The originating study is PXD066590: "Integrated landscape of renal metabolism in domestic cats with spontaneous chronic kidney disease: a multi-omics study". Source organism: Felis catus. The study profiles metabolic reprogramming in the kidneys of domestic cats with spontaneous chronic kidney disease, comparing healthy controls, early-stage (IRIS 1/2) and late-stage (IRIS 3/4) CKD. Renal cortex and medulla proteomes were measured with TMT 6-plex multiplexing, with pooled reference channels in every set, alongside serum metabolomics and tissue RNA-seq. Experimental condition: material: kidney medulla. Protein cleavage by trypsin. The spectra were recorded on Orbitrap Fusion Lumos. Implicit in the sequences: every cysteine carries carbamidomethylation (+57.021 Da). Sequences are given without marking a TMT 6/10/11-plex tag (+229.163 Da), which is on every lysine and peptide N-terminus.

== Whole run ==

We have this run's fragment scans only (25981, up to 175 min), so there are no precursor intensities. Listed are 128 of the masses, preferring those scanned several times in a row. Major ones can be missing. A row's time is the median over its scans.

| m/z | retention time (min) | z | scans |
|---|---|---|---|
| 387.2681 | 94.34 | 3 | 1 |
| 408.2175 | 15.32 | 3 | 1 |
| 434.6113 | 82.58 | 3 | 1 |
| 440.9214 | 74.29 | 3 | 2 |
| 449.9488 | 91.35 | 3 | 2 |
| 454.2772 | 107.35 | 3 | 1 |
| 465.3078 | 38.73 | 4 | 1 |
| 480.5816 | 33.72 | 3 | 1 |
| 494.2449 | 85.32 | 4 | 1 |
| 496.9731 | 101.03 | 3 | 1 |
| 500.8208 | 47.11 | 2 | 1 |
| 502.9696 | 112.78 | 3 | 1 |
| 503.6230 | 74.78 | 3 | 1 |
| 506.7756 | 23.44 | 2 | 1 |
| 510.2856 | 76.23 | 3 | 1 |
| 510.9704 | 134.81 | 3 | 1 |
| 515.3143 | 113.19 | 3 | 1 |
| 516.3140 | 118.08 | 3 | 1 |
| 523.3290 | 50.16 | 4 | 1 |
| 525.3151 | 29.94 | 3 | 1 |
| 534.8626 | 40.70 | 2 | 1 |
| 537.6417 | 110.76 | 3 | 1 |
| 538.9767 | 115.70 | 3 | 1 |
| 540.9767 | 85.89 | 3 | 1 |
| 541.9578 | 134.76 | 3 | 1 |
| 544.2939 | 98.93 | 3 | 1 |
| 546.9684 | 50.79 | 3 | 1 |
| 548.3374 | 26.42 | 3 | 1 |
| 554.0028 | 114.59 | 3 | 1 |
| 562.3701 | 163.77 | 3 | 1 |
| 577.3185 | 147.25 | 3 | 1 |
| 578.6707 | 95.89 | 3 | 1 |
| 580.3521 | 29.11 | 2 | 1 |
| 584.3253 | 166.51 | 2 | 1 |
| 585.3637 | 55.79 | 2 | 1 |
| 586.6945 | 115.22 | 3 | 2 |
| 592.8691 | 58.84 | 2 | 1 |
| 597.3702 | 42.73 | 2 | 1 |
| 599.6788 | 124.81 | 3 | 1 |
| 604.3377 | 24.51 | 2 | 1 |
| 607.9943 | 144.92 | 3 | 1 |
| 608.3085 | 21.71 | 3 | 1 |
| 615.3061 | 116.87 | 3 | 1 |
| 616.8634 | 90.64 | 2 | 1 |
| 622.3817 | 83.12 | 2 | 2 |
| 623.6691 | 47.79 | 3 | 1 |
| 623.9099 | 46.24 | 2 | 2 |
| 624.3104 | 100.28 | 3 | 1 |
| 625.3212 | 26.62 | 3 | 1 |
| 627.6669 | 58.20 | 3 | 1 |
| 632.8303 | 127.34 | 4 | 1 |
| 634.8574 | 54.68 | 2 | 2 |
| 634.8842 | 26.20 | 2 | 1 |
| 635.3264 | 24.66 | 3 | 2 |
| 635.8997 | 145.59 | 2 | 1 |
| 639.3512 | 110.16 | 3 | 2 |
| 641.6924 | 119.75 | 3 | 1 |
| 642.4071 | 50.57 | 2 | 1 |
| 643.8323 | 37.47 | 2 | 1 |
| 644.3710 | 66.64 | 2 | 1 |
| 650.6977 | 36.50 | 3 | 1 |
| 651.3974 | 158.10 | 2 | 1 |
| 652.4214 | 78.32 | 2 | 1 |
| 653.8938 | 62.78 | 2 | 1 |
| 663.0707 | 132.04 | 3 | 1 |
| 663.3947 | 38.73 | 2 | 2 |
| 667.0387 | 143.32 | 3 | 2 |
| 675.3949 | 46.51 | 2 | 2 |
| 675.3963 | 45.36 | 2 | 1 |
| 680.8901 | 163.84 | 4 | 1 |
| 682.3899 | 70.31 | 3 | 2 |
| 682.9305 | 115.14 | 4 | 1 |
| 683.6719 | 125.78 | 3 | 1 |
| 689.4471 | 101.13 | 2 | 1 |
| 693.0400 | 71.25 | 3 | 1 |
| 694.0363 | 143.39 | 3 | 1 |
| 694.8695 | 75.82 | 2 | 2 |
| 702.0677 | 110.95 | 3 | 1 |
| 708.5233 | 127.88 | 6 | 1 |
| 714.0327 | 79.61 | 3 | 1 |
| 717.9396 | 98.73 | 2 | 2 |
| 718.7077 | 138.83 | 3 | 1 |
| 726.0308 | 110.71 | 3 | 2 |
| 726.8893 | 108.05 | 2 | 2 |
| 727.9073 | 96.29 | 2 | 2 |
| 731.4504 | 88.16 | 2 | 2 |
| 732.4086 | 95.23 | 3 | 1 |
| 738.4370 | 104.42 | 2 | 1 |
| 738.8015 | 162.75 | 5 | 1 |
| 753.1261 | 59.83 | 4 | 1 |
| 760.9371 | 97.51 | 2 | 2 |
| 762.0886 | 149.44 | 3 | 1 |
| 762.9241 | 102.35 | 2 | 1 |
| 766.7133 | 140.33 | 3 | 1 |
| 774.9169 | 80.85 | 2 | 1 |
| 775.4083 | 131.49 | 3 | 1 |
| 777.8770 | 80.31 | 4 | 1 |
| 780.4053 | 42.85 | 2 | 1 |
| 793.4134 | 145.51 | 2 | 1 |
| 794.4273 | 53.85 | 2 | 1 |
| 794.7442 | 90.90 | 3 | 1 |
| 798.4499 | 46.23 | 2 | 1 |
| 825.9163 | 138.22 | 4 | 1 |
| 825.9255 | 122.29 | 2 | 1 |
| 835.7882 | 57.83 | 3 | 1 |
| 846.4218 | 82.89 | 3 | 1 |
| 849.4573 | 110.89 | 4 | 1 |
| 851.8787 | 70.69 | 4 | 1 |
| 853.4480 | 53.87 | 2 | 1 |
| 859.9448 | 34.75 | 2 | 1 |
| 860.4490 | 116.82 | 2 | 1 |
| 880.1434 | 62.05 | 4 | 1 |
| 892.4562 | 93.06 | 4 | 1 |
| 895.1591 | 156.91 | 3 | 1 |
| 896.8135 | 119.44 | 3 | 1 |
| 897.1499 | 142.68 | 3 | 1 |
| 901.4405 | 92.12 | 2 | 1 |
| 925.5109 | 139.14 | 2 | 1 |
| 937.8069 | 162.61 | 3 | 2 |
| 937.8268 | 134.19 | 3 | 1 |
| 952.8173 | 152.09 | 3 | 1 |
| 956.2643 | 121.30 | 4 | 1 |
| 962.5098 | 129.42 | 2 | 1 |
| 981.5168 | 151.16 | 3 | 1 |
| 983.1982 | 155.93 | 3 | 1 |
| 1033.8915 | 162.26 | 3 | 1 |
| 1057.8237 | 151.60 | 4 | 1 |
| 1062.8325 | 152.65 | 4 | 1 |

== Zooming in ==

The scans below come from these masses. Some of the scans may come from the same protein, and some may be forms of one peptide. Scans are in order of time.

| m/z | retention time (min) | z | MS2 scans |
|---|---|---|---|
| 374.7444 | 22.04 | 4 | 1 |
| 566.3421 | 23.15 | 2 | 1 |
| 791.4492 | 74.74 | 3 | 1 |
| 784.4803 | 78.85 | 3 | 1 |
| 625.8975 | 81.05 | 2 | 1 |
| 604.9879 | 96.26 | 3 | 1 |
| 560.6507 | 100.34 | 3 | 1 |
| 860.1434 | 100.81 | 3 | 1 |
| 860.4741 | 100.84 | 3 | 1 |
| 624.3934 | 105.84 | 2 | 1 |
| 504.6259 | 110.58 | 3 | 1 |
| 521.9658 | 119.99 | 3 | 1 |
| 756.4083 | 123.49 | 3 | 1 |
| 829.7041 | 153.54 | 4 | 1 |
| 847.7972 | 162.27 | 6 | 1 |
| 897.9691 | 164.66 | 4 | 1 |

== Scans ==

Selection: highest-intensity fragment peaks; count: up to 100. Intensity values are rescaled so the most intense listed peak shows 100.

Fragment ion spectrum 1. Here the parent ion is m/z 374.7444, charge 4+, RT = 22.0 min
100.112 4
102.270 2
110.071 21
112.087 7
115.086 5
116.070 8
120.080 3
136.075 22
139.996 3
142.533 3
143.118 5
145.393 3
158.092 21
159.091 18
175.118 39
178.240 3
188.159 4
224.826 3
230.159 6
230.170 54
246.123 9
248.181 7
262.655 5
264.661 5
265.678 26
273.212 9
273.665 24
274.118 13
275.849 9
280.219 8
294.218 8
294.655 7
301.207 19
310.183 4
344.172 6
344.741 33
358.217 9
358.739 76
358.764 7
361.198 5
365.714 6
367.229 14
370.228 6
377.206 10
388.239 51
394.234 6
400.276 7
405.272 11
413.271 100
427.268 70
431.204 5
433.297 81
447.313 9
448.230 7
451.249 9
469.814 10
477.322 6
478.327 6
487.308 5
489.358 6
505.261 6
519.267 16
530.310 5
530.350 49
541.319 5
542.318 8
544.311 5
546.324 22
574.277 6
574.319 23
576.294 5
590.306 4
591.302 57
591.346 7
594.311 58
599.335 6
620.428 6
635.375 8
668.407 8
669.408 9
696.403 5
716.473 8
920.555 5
Suggested sequence: KEHIPGK
Confidence: 0.90
Protein: Dihydrolipoamide acetyltransferase component of pyruvate dehydrogenase complex (PDHX, A0ABI7YLK9)
Matched peaks: 433.297 [y2]; 530.350 [y3]; 265.678 [y3^2]; 294.218 [b1^2]; 716.473 [b2]; 358.739 [b2^2]; 427.268 [b3^2]; 110.071 [imm H]; 230.170 [intact tag]

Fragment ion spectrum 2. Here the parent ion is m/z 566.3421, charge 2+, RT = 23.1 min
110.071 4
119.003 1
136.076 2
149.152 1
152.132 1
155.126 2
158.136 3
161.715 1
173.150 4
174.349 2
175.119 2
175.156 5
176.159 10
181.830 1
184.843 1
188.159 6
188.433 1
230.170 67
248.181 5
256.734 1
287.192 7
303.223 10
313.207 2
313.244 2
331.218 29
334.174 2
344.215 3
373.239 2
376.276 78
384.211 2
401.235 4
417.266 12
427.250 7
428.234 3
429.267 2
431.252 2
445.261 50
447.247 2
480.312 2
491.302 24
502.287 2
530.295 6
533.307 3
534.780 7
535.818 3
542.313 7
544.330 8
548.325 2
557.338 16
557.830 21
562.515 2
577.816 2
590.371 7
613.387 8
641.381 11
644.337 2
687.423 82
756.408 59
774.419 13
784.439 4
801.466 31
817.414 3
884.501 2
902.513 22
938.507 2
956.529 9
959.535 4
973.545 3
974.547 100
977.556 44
Suggested sequence: unidentified

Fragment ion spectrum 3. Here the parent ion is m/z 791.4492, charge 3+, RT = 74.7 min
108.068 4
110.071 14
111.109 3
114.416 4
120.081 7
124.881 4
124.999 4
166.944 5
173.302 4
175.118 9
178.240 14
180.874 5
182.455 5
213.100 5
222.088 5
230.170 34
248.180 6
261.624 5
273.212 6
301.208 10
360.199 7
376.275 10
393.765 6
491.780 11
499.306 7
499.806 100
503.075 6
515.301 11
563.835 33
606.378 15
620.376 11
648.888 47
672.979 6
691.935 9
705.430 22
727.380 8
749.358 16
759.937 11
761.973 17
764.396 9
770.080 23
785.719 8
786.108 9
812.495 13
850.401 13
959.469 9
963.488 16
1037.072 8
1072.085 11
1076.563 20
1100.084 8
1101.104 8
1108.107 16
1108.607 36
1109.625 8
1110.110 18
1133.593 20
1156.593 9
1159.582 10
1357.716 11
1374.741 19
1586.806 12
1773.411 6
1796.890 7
Suggested sequence: AGAKPDQIGIITPYEGQR
Confidence: 0.99
Protein: Upf1 domain-containing protein (UPF1, A0ABI8AFG5)
Matched peaks: 175.118 [y1]; 360.199 [y3]; 749.358 [y6]; 850.401 [y7]; 963.488 [y8]; 1076.563 [y9]; 1133.593 [y10]; 1374.741 [y12]; 1586.806 [y14]; 301.208 [b1]; 393.765 [b4^2]; 499.806 [b6^2]; 563.835 [b7^2]; 620.376 [b8^2]; 648.888 [b9^2]; 705.430 [b10^2]; 761.973 [b11^2]; 812.495 [b12^2]; 1357.716 [y12-17]; 1109.625 [b7-17]; 273.212 [a1]; 230.170 [intact tag]

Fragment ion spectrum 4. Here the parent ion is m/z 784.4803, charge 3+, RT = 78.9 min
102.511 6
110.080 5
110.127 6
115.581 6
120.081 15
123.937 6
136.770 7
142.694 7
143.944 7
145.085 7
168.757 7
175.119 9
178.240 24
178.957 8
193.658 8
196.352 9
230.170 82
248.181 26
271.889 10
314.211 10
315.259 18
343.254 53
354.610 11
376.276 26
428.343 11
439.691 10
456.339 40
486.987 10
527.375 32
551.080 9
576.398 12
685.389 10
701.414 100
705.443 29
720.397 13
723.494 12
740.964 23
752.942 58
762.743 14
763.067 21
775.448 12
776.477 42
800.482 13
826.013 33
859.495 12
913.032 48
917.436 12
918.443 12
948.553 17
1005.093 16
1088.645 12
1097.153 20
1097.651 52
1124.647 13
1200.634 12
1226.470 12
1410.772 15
Suggested sequence: LIAPVAKEEAAVPNNK
Confidence: 0.99
Protein: L-lactate dehydrogenase (LDHB, A0ABI7YQD8)
Matched peaks: 376.276 [y1]; 701.414 [y4]; 800.482 [y5]; 1200.634 [y9]; 913.032 [y13^2]; 948.553 [y14^2]; 1005.093 [y15^2]; 343.254 [b1]; 456.339 [b2]; 527.375 [b3]; 723.494 [b5]; 576.398 [b7^2]; 705.443 [b9^2]; 740.964 [b10^2]; 776.477 [b11^2]; 826.013 [b12^2]; 315.259 [a1]; 428.343 [a2]; 230.170 [intact tag]

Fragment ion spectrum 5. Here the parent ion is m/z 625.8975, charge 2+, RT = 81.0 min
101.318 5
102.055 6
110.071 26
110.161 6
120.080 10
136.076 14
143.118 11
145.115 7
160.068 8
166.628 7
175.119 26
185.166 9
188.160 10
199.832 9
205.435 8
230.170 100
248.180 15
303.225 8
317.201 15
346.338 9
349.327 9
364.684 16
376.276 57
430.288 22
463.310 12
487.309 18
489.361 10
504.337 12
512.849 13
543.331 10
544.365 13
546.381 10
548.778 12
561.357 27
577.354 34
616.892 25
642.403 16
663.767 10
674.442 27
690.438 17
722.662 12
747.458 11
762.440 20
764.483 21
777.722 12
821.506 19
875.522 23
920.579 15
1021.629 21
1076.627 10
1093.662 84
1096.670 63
Suggested sequence: SLFLGQK
Confidence: 0.99
Protein: Core histone macro-H2A (MACROH2A1, A0ABI7XPM0)
Matched peaks: 376.276 [y1]; 504.337 [y2]; 561.357 [y3]; 674.442 [y4]; 821.506 [y5]; 317.201 [b1]; 430.288 [b2]; 577.354 [b3]; 690.438 [b4]; 747.458 [b5]; 875.522 [b6]; 487.309 [y2-17]; 616.892 [prec-18^2]; 120.080 [imm F]; 230.170 [intact tag]

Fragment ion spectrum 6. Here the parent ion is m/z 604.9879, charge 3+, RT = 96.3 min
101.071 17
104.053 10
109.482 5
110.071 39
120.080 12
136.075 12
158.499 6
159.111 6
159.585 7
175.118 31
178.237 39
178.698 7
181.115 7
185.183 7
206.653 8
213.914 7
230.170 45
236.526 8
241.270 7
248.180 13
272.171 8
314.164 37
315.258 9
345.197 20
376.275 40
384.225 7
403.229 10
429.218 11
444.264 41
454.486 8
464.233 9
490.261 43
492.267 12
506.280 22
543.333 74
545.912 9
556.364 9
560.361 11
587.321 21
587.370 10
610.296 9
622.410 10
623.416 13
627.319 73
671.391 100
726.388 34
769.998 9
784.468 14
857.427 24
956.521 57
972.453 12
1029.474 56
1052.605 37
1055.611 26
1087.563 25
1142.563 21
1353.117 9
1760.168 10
Suggested sequence: DVVQLGDMVHSVER
Confidence: 0.99
Protein: Deacetylase sirtuin-type domain-containing protein (SIRT3, A0ABI7W4V8)
Matched peaks: 175.118 [y1]; 403.229 [y3]; 490.261 [y4]; 627.319 [y5]; 314.164 [y5^2]; 726.388 [y6]; 857.427 [y7]; 429.218 [y7^2]; 972.453 [y8]; 1029.474 [y9]; 1142.563 [y10]; 345.197 [b1]; 444.264 [b2]; 543.333 [b3]; 671.391 [b4]; 784.468 [b5]; 956.521 [b7]; 1087.563 [b8]; 610.296 [y5-17]; 101.071 [imm Q]; 104.053 [imm M]; 110.071 [imm H]; 230.170 [intact tag]

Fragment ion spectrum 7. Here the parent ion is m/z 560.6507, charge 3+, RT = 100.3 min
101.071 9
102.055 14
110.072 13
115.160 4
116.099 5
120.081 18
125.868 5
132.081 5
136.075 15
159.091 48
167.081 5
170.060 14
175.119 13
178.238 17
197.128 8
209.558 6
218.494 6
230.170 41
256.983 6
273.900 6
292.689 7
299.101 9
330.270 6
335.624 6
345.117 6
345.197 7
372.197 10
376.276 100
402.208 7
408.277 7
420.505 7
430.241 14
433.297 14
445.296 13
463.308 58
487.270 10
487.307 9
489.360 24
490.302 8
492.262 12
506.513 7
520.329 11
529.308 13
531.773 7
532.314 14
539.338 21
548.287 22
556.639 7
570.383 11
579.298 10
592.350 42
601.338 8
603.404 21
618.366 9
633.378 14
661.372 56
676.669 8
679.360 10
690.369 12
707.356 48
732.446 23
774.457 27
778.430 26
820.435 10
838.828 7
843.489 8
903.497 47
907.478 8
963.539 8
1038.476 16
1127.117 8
Suggested sequence: DFSQLQENLK
Confidence: 0.99
Protein: SAP domain-containing protein (CCAR1, A0ABI7XTY3)
Matched peaks: 376.276 [y1]; 489.360 [y2]; 603.404 [y3]; 732.446 [y4]; 345.197 [b1]; 492.262 [b2]; 579.298 [b3]; 707.356 [b4]; 820.435 [b5]; 679.360 [a4]; 101.071 [imm Q]; 102.055 [imm E]; 120.081 [imm F]; 230.170 [intact tag]
Looks chimeric with: SSSGLLEWESK/3 at m/z 560.98, with 463.308 [y2]; 548.287 [b4]; 592.350 [y3]; 661.372 [b5]; 774.457 [b6]; 778.430 [y4]; 903.497 [b7]; 907.478 [y5]

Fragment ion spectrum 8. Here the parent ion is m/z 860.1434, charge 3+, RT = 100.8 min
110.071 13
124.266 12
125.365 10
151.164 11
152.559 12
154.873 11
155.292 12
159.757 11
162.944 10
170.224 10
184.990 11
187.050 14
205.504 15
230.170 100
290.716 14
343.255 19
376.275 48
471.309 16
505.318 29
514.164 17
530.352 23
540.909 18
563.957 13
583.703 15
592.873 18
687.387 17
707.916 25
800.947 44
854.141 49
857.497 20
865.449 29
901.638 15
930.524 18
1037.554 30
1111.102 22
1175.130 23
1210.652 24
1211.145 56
Suggested sequence: LQQLKDETGELSSADEK
Confidence: 0.99
Protein: Upf1 domain-containing protein (UPF1, A0ABI8AFG5)
Matched peaks: 376.275 [y1]; 505.318 [y2]; 865.449 [y6]; 343.255 [b1]; 471.309 [b2]; 592.873 [b6^2]; 707.916 [b8^2]; 800.947 [b10^2]; 857.497 [b11^2]; 1037.554 [b15^2]; 854.141 [prec-18^3]; 230.170 [intact tag]

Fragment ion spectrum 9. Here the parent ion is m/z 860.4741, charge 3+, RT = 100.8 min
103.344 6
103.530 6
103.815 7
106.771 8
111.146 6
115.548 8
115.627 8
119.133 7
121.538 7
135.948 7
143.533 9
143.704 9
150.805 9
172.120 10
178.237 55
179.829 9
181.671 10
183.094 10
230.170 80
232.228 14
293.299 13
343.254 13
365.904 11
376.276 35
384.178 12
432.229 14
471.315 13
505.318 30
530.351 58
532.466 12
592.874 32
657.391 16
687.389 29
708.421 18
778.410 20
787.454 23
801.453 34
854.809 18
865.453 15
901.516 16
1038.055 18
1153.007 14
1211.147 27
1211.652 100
Suggested sequence: LQQ(deam)LKDETGELSSADEK
Confidence: 0.20
Other contenders: LQQLKDETGELSSADEK isolated at M+1 (0.10)
Protein: Upf1 domain-containing protein (UPF1, A0ABI8AFG5), if the peptide is right
Matched peaks, taking the likeliest candidate: 376.276 [y1]; 505.318 [y2]; 778.410 [y5]; 865.453 [y6]; 343.254 [b1]; 471.315 [b2]; 708.421 [b8^2]; 801.453 [b10^2]; 901.516 [b12^2]; 1038.055 [b15^2]; 854.809 [prec-17^3]; 230.170 [intact tag]

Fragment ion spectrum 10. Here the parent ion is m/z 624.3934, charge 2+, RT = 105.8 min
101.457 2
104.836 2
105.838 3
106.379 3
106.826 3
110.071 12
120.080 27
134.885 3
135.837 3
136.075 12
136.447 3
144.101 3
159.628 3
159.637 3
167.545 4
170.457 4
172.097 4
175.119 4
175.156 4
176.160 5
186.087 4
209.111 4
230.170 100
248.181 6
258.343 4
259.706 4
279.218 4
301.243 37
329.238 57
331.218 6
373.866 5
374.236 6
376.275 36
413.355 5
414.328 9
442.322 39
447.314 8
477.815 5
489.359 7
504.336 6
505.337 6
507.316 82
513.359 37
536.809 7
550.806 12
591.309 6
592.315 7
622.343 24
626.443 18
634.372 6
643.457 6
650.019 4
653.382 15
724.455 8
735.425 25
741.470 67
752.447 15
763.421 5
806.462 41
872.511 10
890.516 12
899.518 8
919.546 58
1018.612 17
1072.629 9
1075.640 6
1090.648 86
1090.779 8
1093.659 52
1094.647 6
Suggested sequence: VLALDMK
Confidence: 0.99
Protein: AB hydrolase-1 domain-containing protein (EPHX2, A0ABI7ZL20)
Matched peaks: 376.275 [y1]; 507.316 [y2]; 622.343 [y3]; 735.425 [y4]; 806.462 [y5]; 919.546 [y6]; 329.238 [b1]; 442.322 [b2]; 513.359 [b3]; 626.443 [b4]; 741.470 [b5]; 872.511 [b6]; 301.243 [a1]; 414.328 [a2]; 230.170 [intact tag]

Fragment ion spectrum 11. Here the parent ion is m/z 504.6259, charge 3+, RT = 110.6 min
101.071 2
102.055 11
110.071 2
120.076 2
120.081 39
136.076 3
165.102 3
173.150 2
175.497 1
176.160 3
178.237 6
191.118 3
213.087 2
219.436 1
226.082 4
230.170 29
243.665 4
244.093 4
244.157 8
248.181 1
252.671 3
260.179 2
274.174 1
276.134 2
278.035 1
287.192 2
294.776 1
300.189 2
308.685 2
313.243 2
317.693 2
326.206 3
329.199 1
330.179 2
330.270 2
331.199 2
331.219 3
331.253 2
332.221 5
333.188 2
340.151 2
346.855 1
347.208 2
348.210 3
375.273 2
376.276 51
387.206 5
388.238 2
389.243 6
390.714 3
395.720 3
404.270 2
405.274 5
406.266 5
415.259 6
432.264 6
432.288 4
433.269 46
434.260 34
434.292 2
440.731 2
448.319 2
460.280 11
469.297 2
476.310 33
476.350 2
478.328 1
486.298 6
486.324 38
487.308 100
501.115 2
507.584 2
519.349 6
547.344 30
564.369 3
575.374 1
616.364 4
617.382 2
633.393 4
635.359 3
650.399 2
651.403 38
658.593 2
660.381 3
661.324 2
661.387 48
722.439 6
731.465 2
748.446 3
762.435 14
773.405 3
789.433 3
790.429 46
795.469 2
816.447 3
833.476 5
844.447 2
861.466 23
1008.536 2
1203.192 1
Suggested sequence: GFLNEAFQK
Confidence: 0.99
Protein: AB hydrolase-1 domain-containing protein (EPHX2, A0ABI7ZL20)
Matched peaks: 376.276 [y1]; 252.671 [y2^2]; 651.403 [y3]; 326.206 [y3^2]; 722.439 [y4]; 287.192 [b1]; 434.260 [b2]; 547.344 [b3]; 661.387 [b4]; 790.429 [b5]; 861.466 [b6]; 1008.536 [b7]; 486.324 [y2-18]; 487.308 [y2-17]; 244.157 [y2-17^2]; 633.393 [y3-18]; 317.693 [y3-17^2]; 833.476 [y5-18]; 773.405 [b5-17]; 844.447 [b6-17]; 406.266 [a2]; 519.349 [a3]; 762.435 [a5]; 226.082 [internal NE-18]; 244.093 [internal NE]; 276.134 [internal FQ]; 101.071 [imm Q]; 102.055 [imm E]; 120.081 [imm F]; 230.170 [intact tag]

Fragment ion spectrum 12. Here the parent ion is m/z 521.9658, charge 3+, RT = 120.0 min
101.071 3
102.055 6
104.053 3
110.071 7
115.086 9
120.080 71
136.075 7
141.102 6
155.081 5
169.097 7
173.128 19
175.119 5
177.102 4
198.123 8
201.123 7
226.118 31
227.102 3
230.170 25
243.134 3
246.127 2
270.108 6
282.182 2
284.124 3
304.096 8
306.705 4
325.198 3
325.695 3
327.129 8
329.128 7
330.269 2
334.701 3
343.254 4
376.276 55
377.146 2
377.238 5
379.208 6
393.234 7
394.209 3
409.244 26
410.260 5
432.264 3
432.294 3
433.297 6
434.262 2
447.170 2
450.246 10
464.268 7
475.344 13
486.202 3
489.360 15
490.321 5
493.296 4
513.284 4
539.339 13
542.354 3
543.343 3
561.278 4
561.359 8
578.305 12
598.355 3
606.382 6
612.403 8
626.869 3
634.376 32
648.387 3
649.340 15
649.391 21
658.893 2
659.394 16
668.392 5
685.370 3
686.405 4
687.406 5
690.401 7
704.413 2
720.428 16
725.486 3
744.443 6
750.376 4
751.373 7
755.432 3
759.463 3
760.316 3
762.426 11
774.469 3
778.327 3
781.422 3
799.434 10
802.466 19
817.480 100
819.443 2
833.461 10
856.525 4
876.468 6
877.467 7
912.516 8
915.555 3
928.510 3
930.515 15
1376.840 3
Suggested sequence: YQIPALAQAGFR
Confidence: 0.99
Protein: AB hydrolase-1 domain-containing protein (EPHX2, A0ABI7ZL20)
Matched peaks: 175.119 [y1]; 379.208 [y3]; 450.246 [y4]; 578.305 [y5]; 649.340 [y6]; 762.426 [y7]; 833.461 [y8]; 930.515 [y9]; 393.234 [b1]; 634.376 [b3]; 802.466 [b5]; 915.555 [b6]; 561.278 [y5-17]; 493.296 [a2]; 606.382 [a3]; 774.469 [a5]; 282.182 [internal IPA]; 101.071 [imm Q]; 120.080 [imm F]; 136.075 [imm Y]; 230.170 [intact tag]

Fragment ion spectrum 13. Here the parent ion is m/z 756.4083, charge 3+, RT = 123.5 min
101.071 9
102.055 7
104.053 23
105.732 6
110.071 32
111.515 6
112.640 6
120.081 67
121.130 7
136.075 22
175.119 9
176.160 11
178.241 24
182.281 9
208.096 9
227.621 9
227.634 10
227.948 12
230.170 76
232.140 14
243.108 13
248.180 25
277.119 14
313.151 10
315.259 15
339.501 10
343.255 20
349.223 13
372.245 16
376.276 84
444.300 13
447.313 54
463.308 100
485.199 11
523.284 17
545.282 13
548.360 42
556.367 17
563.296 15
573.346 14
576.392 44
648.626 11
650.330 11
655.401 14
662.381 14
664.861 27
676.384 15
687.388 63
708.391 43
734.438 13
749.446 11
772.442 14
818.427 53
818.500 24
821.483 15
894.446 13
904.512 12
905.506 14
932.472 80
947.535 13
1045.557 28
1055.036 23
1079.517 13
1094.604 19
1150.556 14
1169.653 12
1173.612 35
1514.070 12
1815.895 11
Suggested sequence: ITENMNLQFENQLSK
Confidence: 0.99
Protein: SAP domain-containing protein (CCAR1, A0ABI7XTY3)
Matched peaks: 376.276 [y1]; 463.308 [y2]; 576.392 [y3]; 818.500 [y5]; 947.535 [y6]; 1094.604 [y7]; 343.255 [b1]; 444.300 [b2]; 573.346 [b3]; 687.388 [b4]; 818.427 [b5]; 932.472 [b6]; 1045.557 [b7]; 1173.612 [b8]; 315.259 [a1]; 243.108 [internal NQ]; 277.119 [internal FE]; 101.071 [imm Q]; 102.055 [imm E]; 104.053 [imm M]; 120.081 [imm F]; 230.170 [intact tag]

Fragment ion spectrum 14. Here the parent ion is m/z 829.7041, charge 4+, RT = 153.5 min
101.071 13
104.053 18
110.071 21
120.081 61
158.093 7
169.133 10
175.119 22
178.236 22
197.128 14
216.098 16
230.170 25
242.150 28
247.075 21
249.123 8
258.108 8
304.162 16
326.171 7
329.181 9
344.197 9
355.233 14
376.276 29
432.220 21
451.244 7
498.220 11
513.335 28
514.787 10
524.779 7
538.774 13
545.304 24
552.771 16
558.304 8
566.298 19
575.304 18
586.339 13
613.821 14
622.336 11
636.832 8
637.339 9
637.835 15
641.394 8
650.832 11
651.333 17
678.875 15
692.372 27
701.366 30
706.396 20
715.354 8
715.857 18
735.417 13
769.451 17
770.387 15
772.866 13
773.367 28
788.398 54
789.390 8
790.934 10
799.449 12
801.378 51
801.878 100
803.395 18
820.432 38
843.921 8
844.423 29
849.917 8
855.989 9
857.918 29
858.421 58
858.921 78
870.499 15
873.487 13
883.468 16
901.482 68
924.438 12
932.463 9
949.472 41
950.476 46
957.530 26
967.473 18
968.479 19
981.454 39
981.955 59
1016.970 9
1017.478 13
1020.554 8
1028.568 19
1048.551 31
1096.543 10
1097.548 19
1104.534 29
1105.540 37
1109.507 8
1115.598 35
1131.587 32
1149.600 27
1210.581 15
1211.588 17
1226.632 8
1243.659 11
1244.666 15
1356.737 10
Suggested sequence: NLEDSLFTLQSQLQLLQSASTGAQHK
Confidence: 0.99
Protein: Paralemmin 3 (PALM3, A0ABI8ASW0)
Matched peaks: 376.276 [y1]; 513.335 [y2]; 641.394 [y3]; 769.451 [y5]; 870.499 [y6]; 957.530 [y7]; 1028.568 [y8]; 514.787 [y8^2]; 1115.598 [y9]; 558.304 [y9^2]; 1243.659 [y10]; 622.336 [y10^2]; 1356.737 [y11]; 678.875 [y11^2]; 735.417 [y12^2]; 799.449 [y13^2]; 855.989 [y14^2]; 586.339 [b3]; 701.366 [b4]; 788.398 [b5]; 901.482 [b6]; 1048.551 [b7]; 1149.600 [b8]; 1226.632 [y10-17]; 613.821 [y10-17^2]; 790.934 [y13-17^2]; 770.387 [b5-18]; 883.468 [b6-18]; 1131.587 [b8-18]; 1244.666 [b9-18]; 873.487 [a6]; 1020.554 [a7]; 329.181 [internal LQS]; 355.233 [internal LQL]; 101.071 [imm Q]; 110.071 [imm H]; 120.081 [imm F]; 230.170 [intact tag]

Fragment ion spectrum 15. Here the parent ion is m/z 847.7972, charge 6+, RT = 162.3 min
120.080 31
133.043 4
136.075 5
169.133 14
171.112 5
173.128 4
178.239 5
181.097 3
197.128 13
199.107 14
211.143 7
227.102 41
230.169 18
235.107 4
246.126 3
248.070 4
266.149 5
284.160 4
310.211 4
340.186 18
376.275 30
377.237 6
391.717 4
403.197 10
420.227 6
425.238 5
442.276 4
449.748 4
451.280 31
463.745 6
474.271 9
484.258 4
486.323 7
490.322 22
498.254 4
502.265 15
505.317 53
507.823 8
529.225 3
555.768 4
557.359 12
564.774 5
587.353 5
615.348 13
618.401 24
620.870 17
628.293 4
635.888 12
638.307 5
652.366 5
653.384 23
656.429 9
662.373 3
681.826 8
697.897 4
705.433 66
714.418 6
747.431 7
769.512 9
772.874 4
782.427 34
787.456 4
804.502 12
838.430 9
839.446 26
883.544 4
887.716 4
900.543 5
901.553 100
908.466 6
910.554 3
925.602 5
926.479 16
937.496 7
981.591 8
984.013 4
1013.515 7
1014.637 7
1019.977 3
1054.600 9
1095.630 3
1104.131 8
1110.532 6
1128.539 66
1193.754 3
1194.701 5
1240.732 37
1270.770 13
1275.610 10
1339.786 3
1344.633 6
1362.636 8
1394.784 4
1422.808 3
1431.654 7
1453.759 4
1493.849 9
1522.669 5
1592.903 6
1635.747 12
Suggested sequence: not identified

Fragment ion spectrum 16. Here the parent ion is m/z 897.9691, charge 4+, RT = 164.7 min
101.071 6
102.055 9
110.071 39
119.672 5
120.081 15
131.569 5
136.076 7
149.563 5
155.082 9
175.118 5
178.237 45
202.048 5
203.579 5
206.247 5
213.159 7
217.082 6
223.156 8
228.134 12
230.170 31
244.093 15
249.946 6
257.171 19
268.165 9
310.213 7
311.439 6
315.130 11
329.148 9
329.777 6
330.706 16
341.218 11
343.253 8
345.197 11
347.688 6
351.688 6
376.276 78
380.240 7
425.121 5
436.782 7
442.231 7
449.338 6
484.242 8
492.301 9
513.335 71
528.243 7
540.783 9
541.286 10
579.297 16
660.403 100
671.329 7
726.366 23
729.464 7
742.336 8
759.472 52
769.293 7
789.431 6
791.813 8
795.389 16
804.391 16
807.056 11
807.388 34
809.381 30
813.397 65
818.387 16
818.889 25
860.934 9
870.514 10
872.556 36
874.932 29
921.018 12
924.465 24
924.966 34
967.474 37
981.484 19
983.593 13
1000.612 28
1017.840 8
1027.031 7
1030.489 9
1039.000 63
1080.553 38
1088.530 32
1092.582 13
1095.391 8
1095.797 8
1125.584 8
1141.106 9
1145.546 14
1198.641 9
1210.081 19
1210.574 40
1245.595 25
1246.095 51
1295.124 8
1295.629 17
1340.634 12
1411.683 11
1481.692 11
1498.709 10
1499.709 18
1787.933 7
Suggested sequence: DFSFSPGLMEASHIVNDVNEAVQLVFHK
Confidence: 0.99
Protein: Haloacid dehalogenase like hydrolase domain containing 5 (HDHD5, A0ABI8A0P4)
Matched peaks: 376.276 [y1]; 513.335 [y2]; 257.171 [y2^2]; 660.403 [y3]; 330.706 [y3^2]; 759.472 [y4]; 380.240 [y4^2]; 872.556 [y5]; 436.782 [y5^2]; 1000.612 [y6]; 921.018 [y14^2]; 345.197 [b1]; 579.297 [b3]; 726.366 [b4]; 813.397 [b5]; 967.474 [b7]; 1080.553 [b8]; 1340.634 [b10]; 1411.683 [b11]; 1498.709 [b12]; 818.387 [b13^2]; 874.932 [b14^2]; 924.465 [b15^2]; 981.484 [b16^2]; 1039.000 [b17^2]; 1088.530 [b18^2]; 1145.546 [b19^2]; 1210.081 [b20^2]; 1245.595 [b21^2]; 1295.124 [b22^2]; 983.593 [y6-17]; 492.301 [y6-17^2]; 795.389 [b5-18]; 809.381 [b13-18^2]; 1030.489 [b17-17^2]; 155.082 [internal PG]; 213.159 [internal IV]; 228.134 [internal VQ]; 244.093 [internal NE]; 268.165 [internal PGL]; 315.130 [internal NEA]; 329.148 [internal VND]; 341.218 [internal VQL]; 442.231 [internal IVND]; 101.071 [imm Q]; 102.055 [imm E]; 110.071 [imm H]; 120.081 [imm F]; 230.170 [intact tag]; 818.889 [b13^2 iso1]; 924.966 [b15^2 iso1]; 1210.574 [b20^2 iso1]; 1246.095 [b21^2 iso1]; 1295.629 [b22^2 iso1]; 1499.709 [b12 iso1]

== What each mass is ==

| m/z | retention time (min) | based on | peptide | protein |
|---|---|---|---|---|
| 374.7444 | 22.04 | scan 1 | KEHIPGK | PDHX |
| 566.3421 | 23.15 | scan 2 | no label | - |
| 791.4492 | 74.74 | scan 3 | AGAKPDQIGIITPYEGQR | UPF1 |
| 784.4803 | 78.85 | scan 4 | LIAPVAKEEAAVPNNK | LDHB |
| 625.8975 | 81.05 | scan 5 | SLFLGQK | MACROH2A1 |
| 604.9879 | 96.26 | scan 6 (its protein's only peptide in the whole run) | DVVQLGDMVHSVER | SIRT3 (rests on one peptide) |
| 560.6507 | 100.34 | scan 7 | DFSQLQENLK | CCAR1 |
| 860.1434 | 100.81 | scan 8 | LQQLKDETGELSSADEK | UPF1 |
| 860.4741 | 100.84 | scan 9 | LQQ(deam)LKDETGELSSADEK (only a guess) | UPF1, if the peptide is right |
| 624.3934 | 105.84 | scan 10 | VLALDMK | EPHX2 |
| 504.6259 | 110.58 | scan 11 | GFLNEAFQK | EPHX2 |
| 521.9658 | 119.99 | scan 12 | YQIPALAQAGFR | EPHX2 |
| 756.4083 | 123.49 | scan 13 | ITENMNLQFENQLSK | CCAR1 |
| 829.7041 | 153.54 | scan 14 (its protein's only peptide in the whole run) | NLEDSLFTLQSQLQLLQSASTGAQHK | PALM3 (rests on one peptide) |
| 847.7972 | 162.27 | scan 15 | no label | - |
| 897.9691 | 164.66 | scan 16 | DFSFSPGLMEASHIVNDVNEAVQLVFHK | HDHD5 |

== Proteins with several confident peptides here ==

- Scans 3 and 8: 2 peptides of Upf1 domain-containing protein (UPF1, A0ABI8AFG5). These scans cover residues 589-605 and 795-812 of its 1130 residues. Scan 9 may belong here too.
- Scans 7 and 13: 2 peptides of SAP domain-containing protein (CCAR1, A0ABI7XTY3). These scans cover residues 1074-1098 of its 1174 residues.
- Scans 10, 11 and 12: 3 peptides of AB hydrolase-1 domain-containing protein (EPHX2, A0ABI7ZL20). These scans cover residues 35-43 and 275-293 of its 554 residues.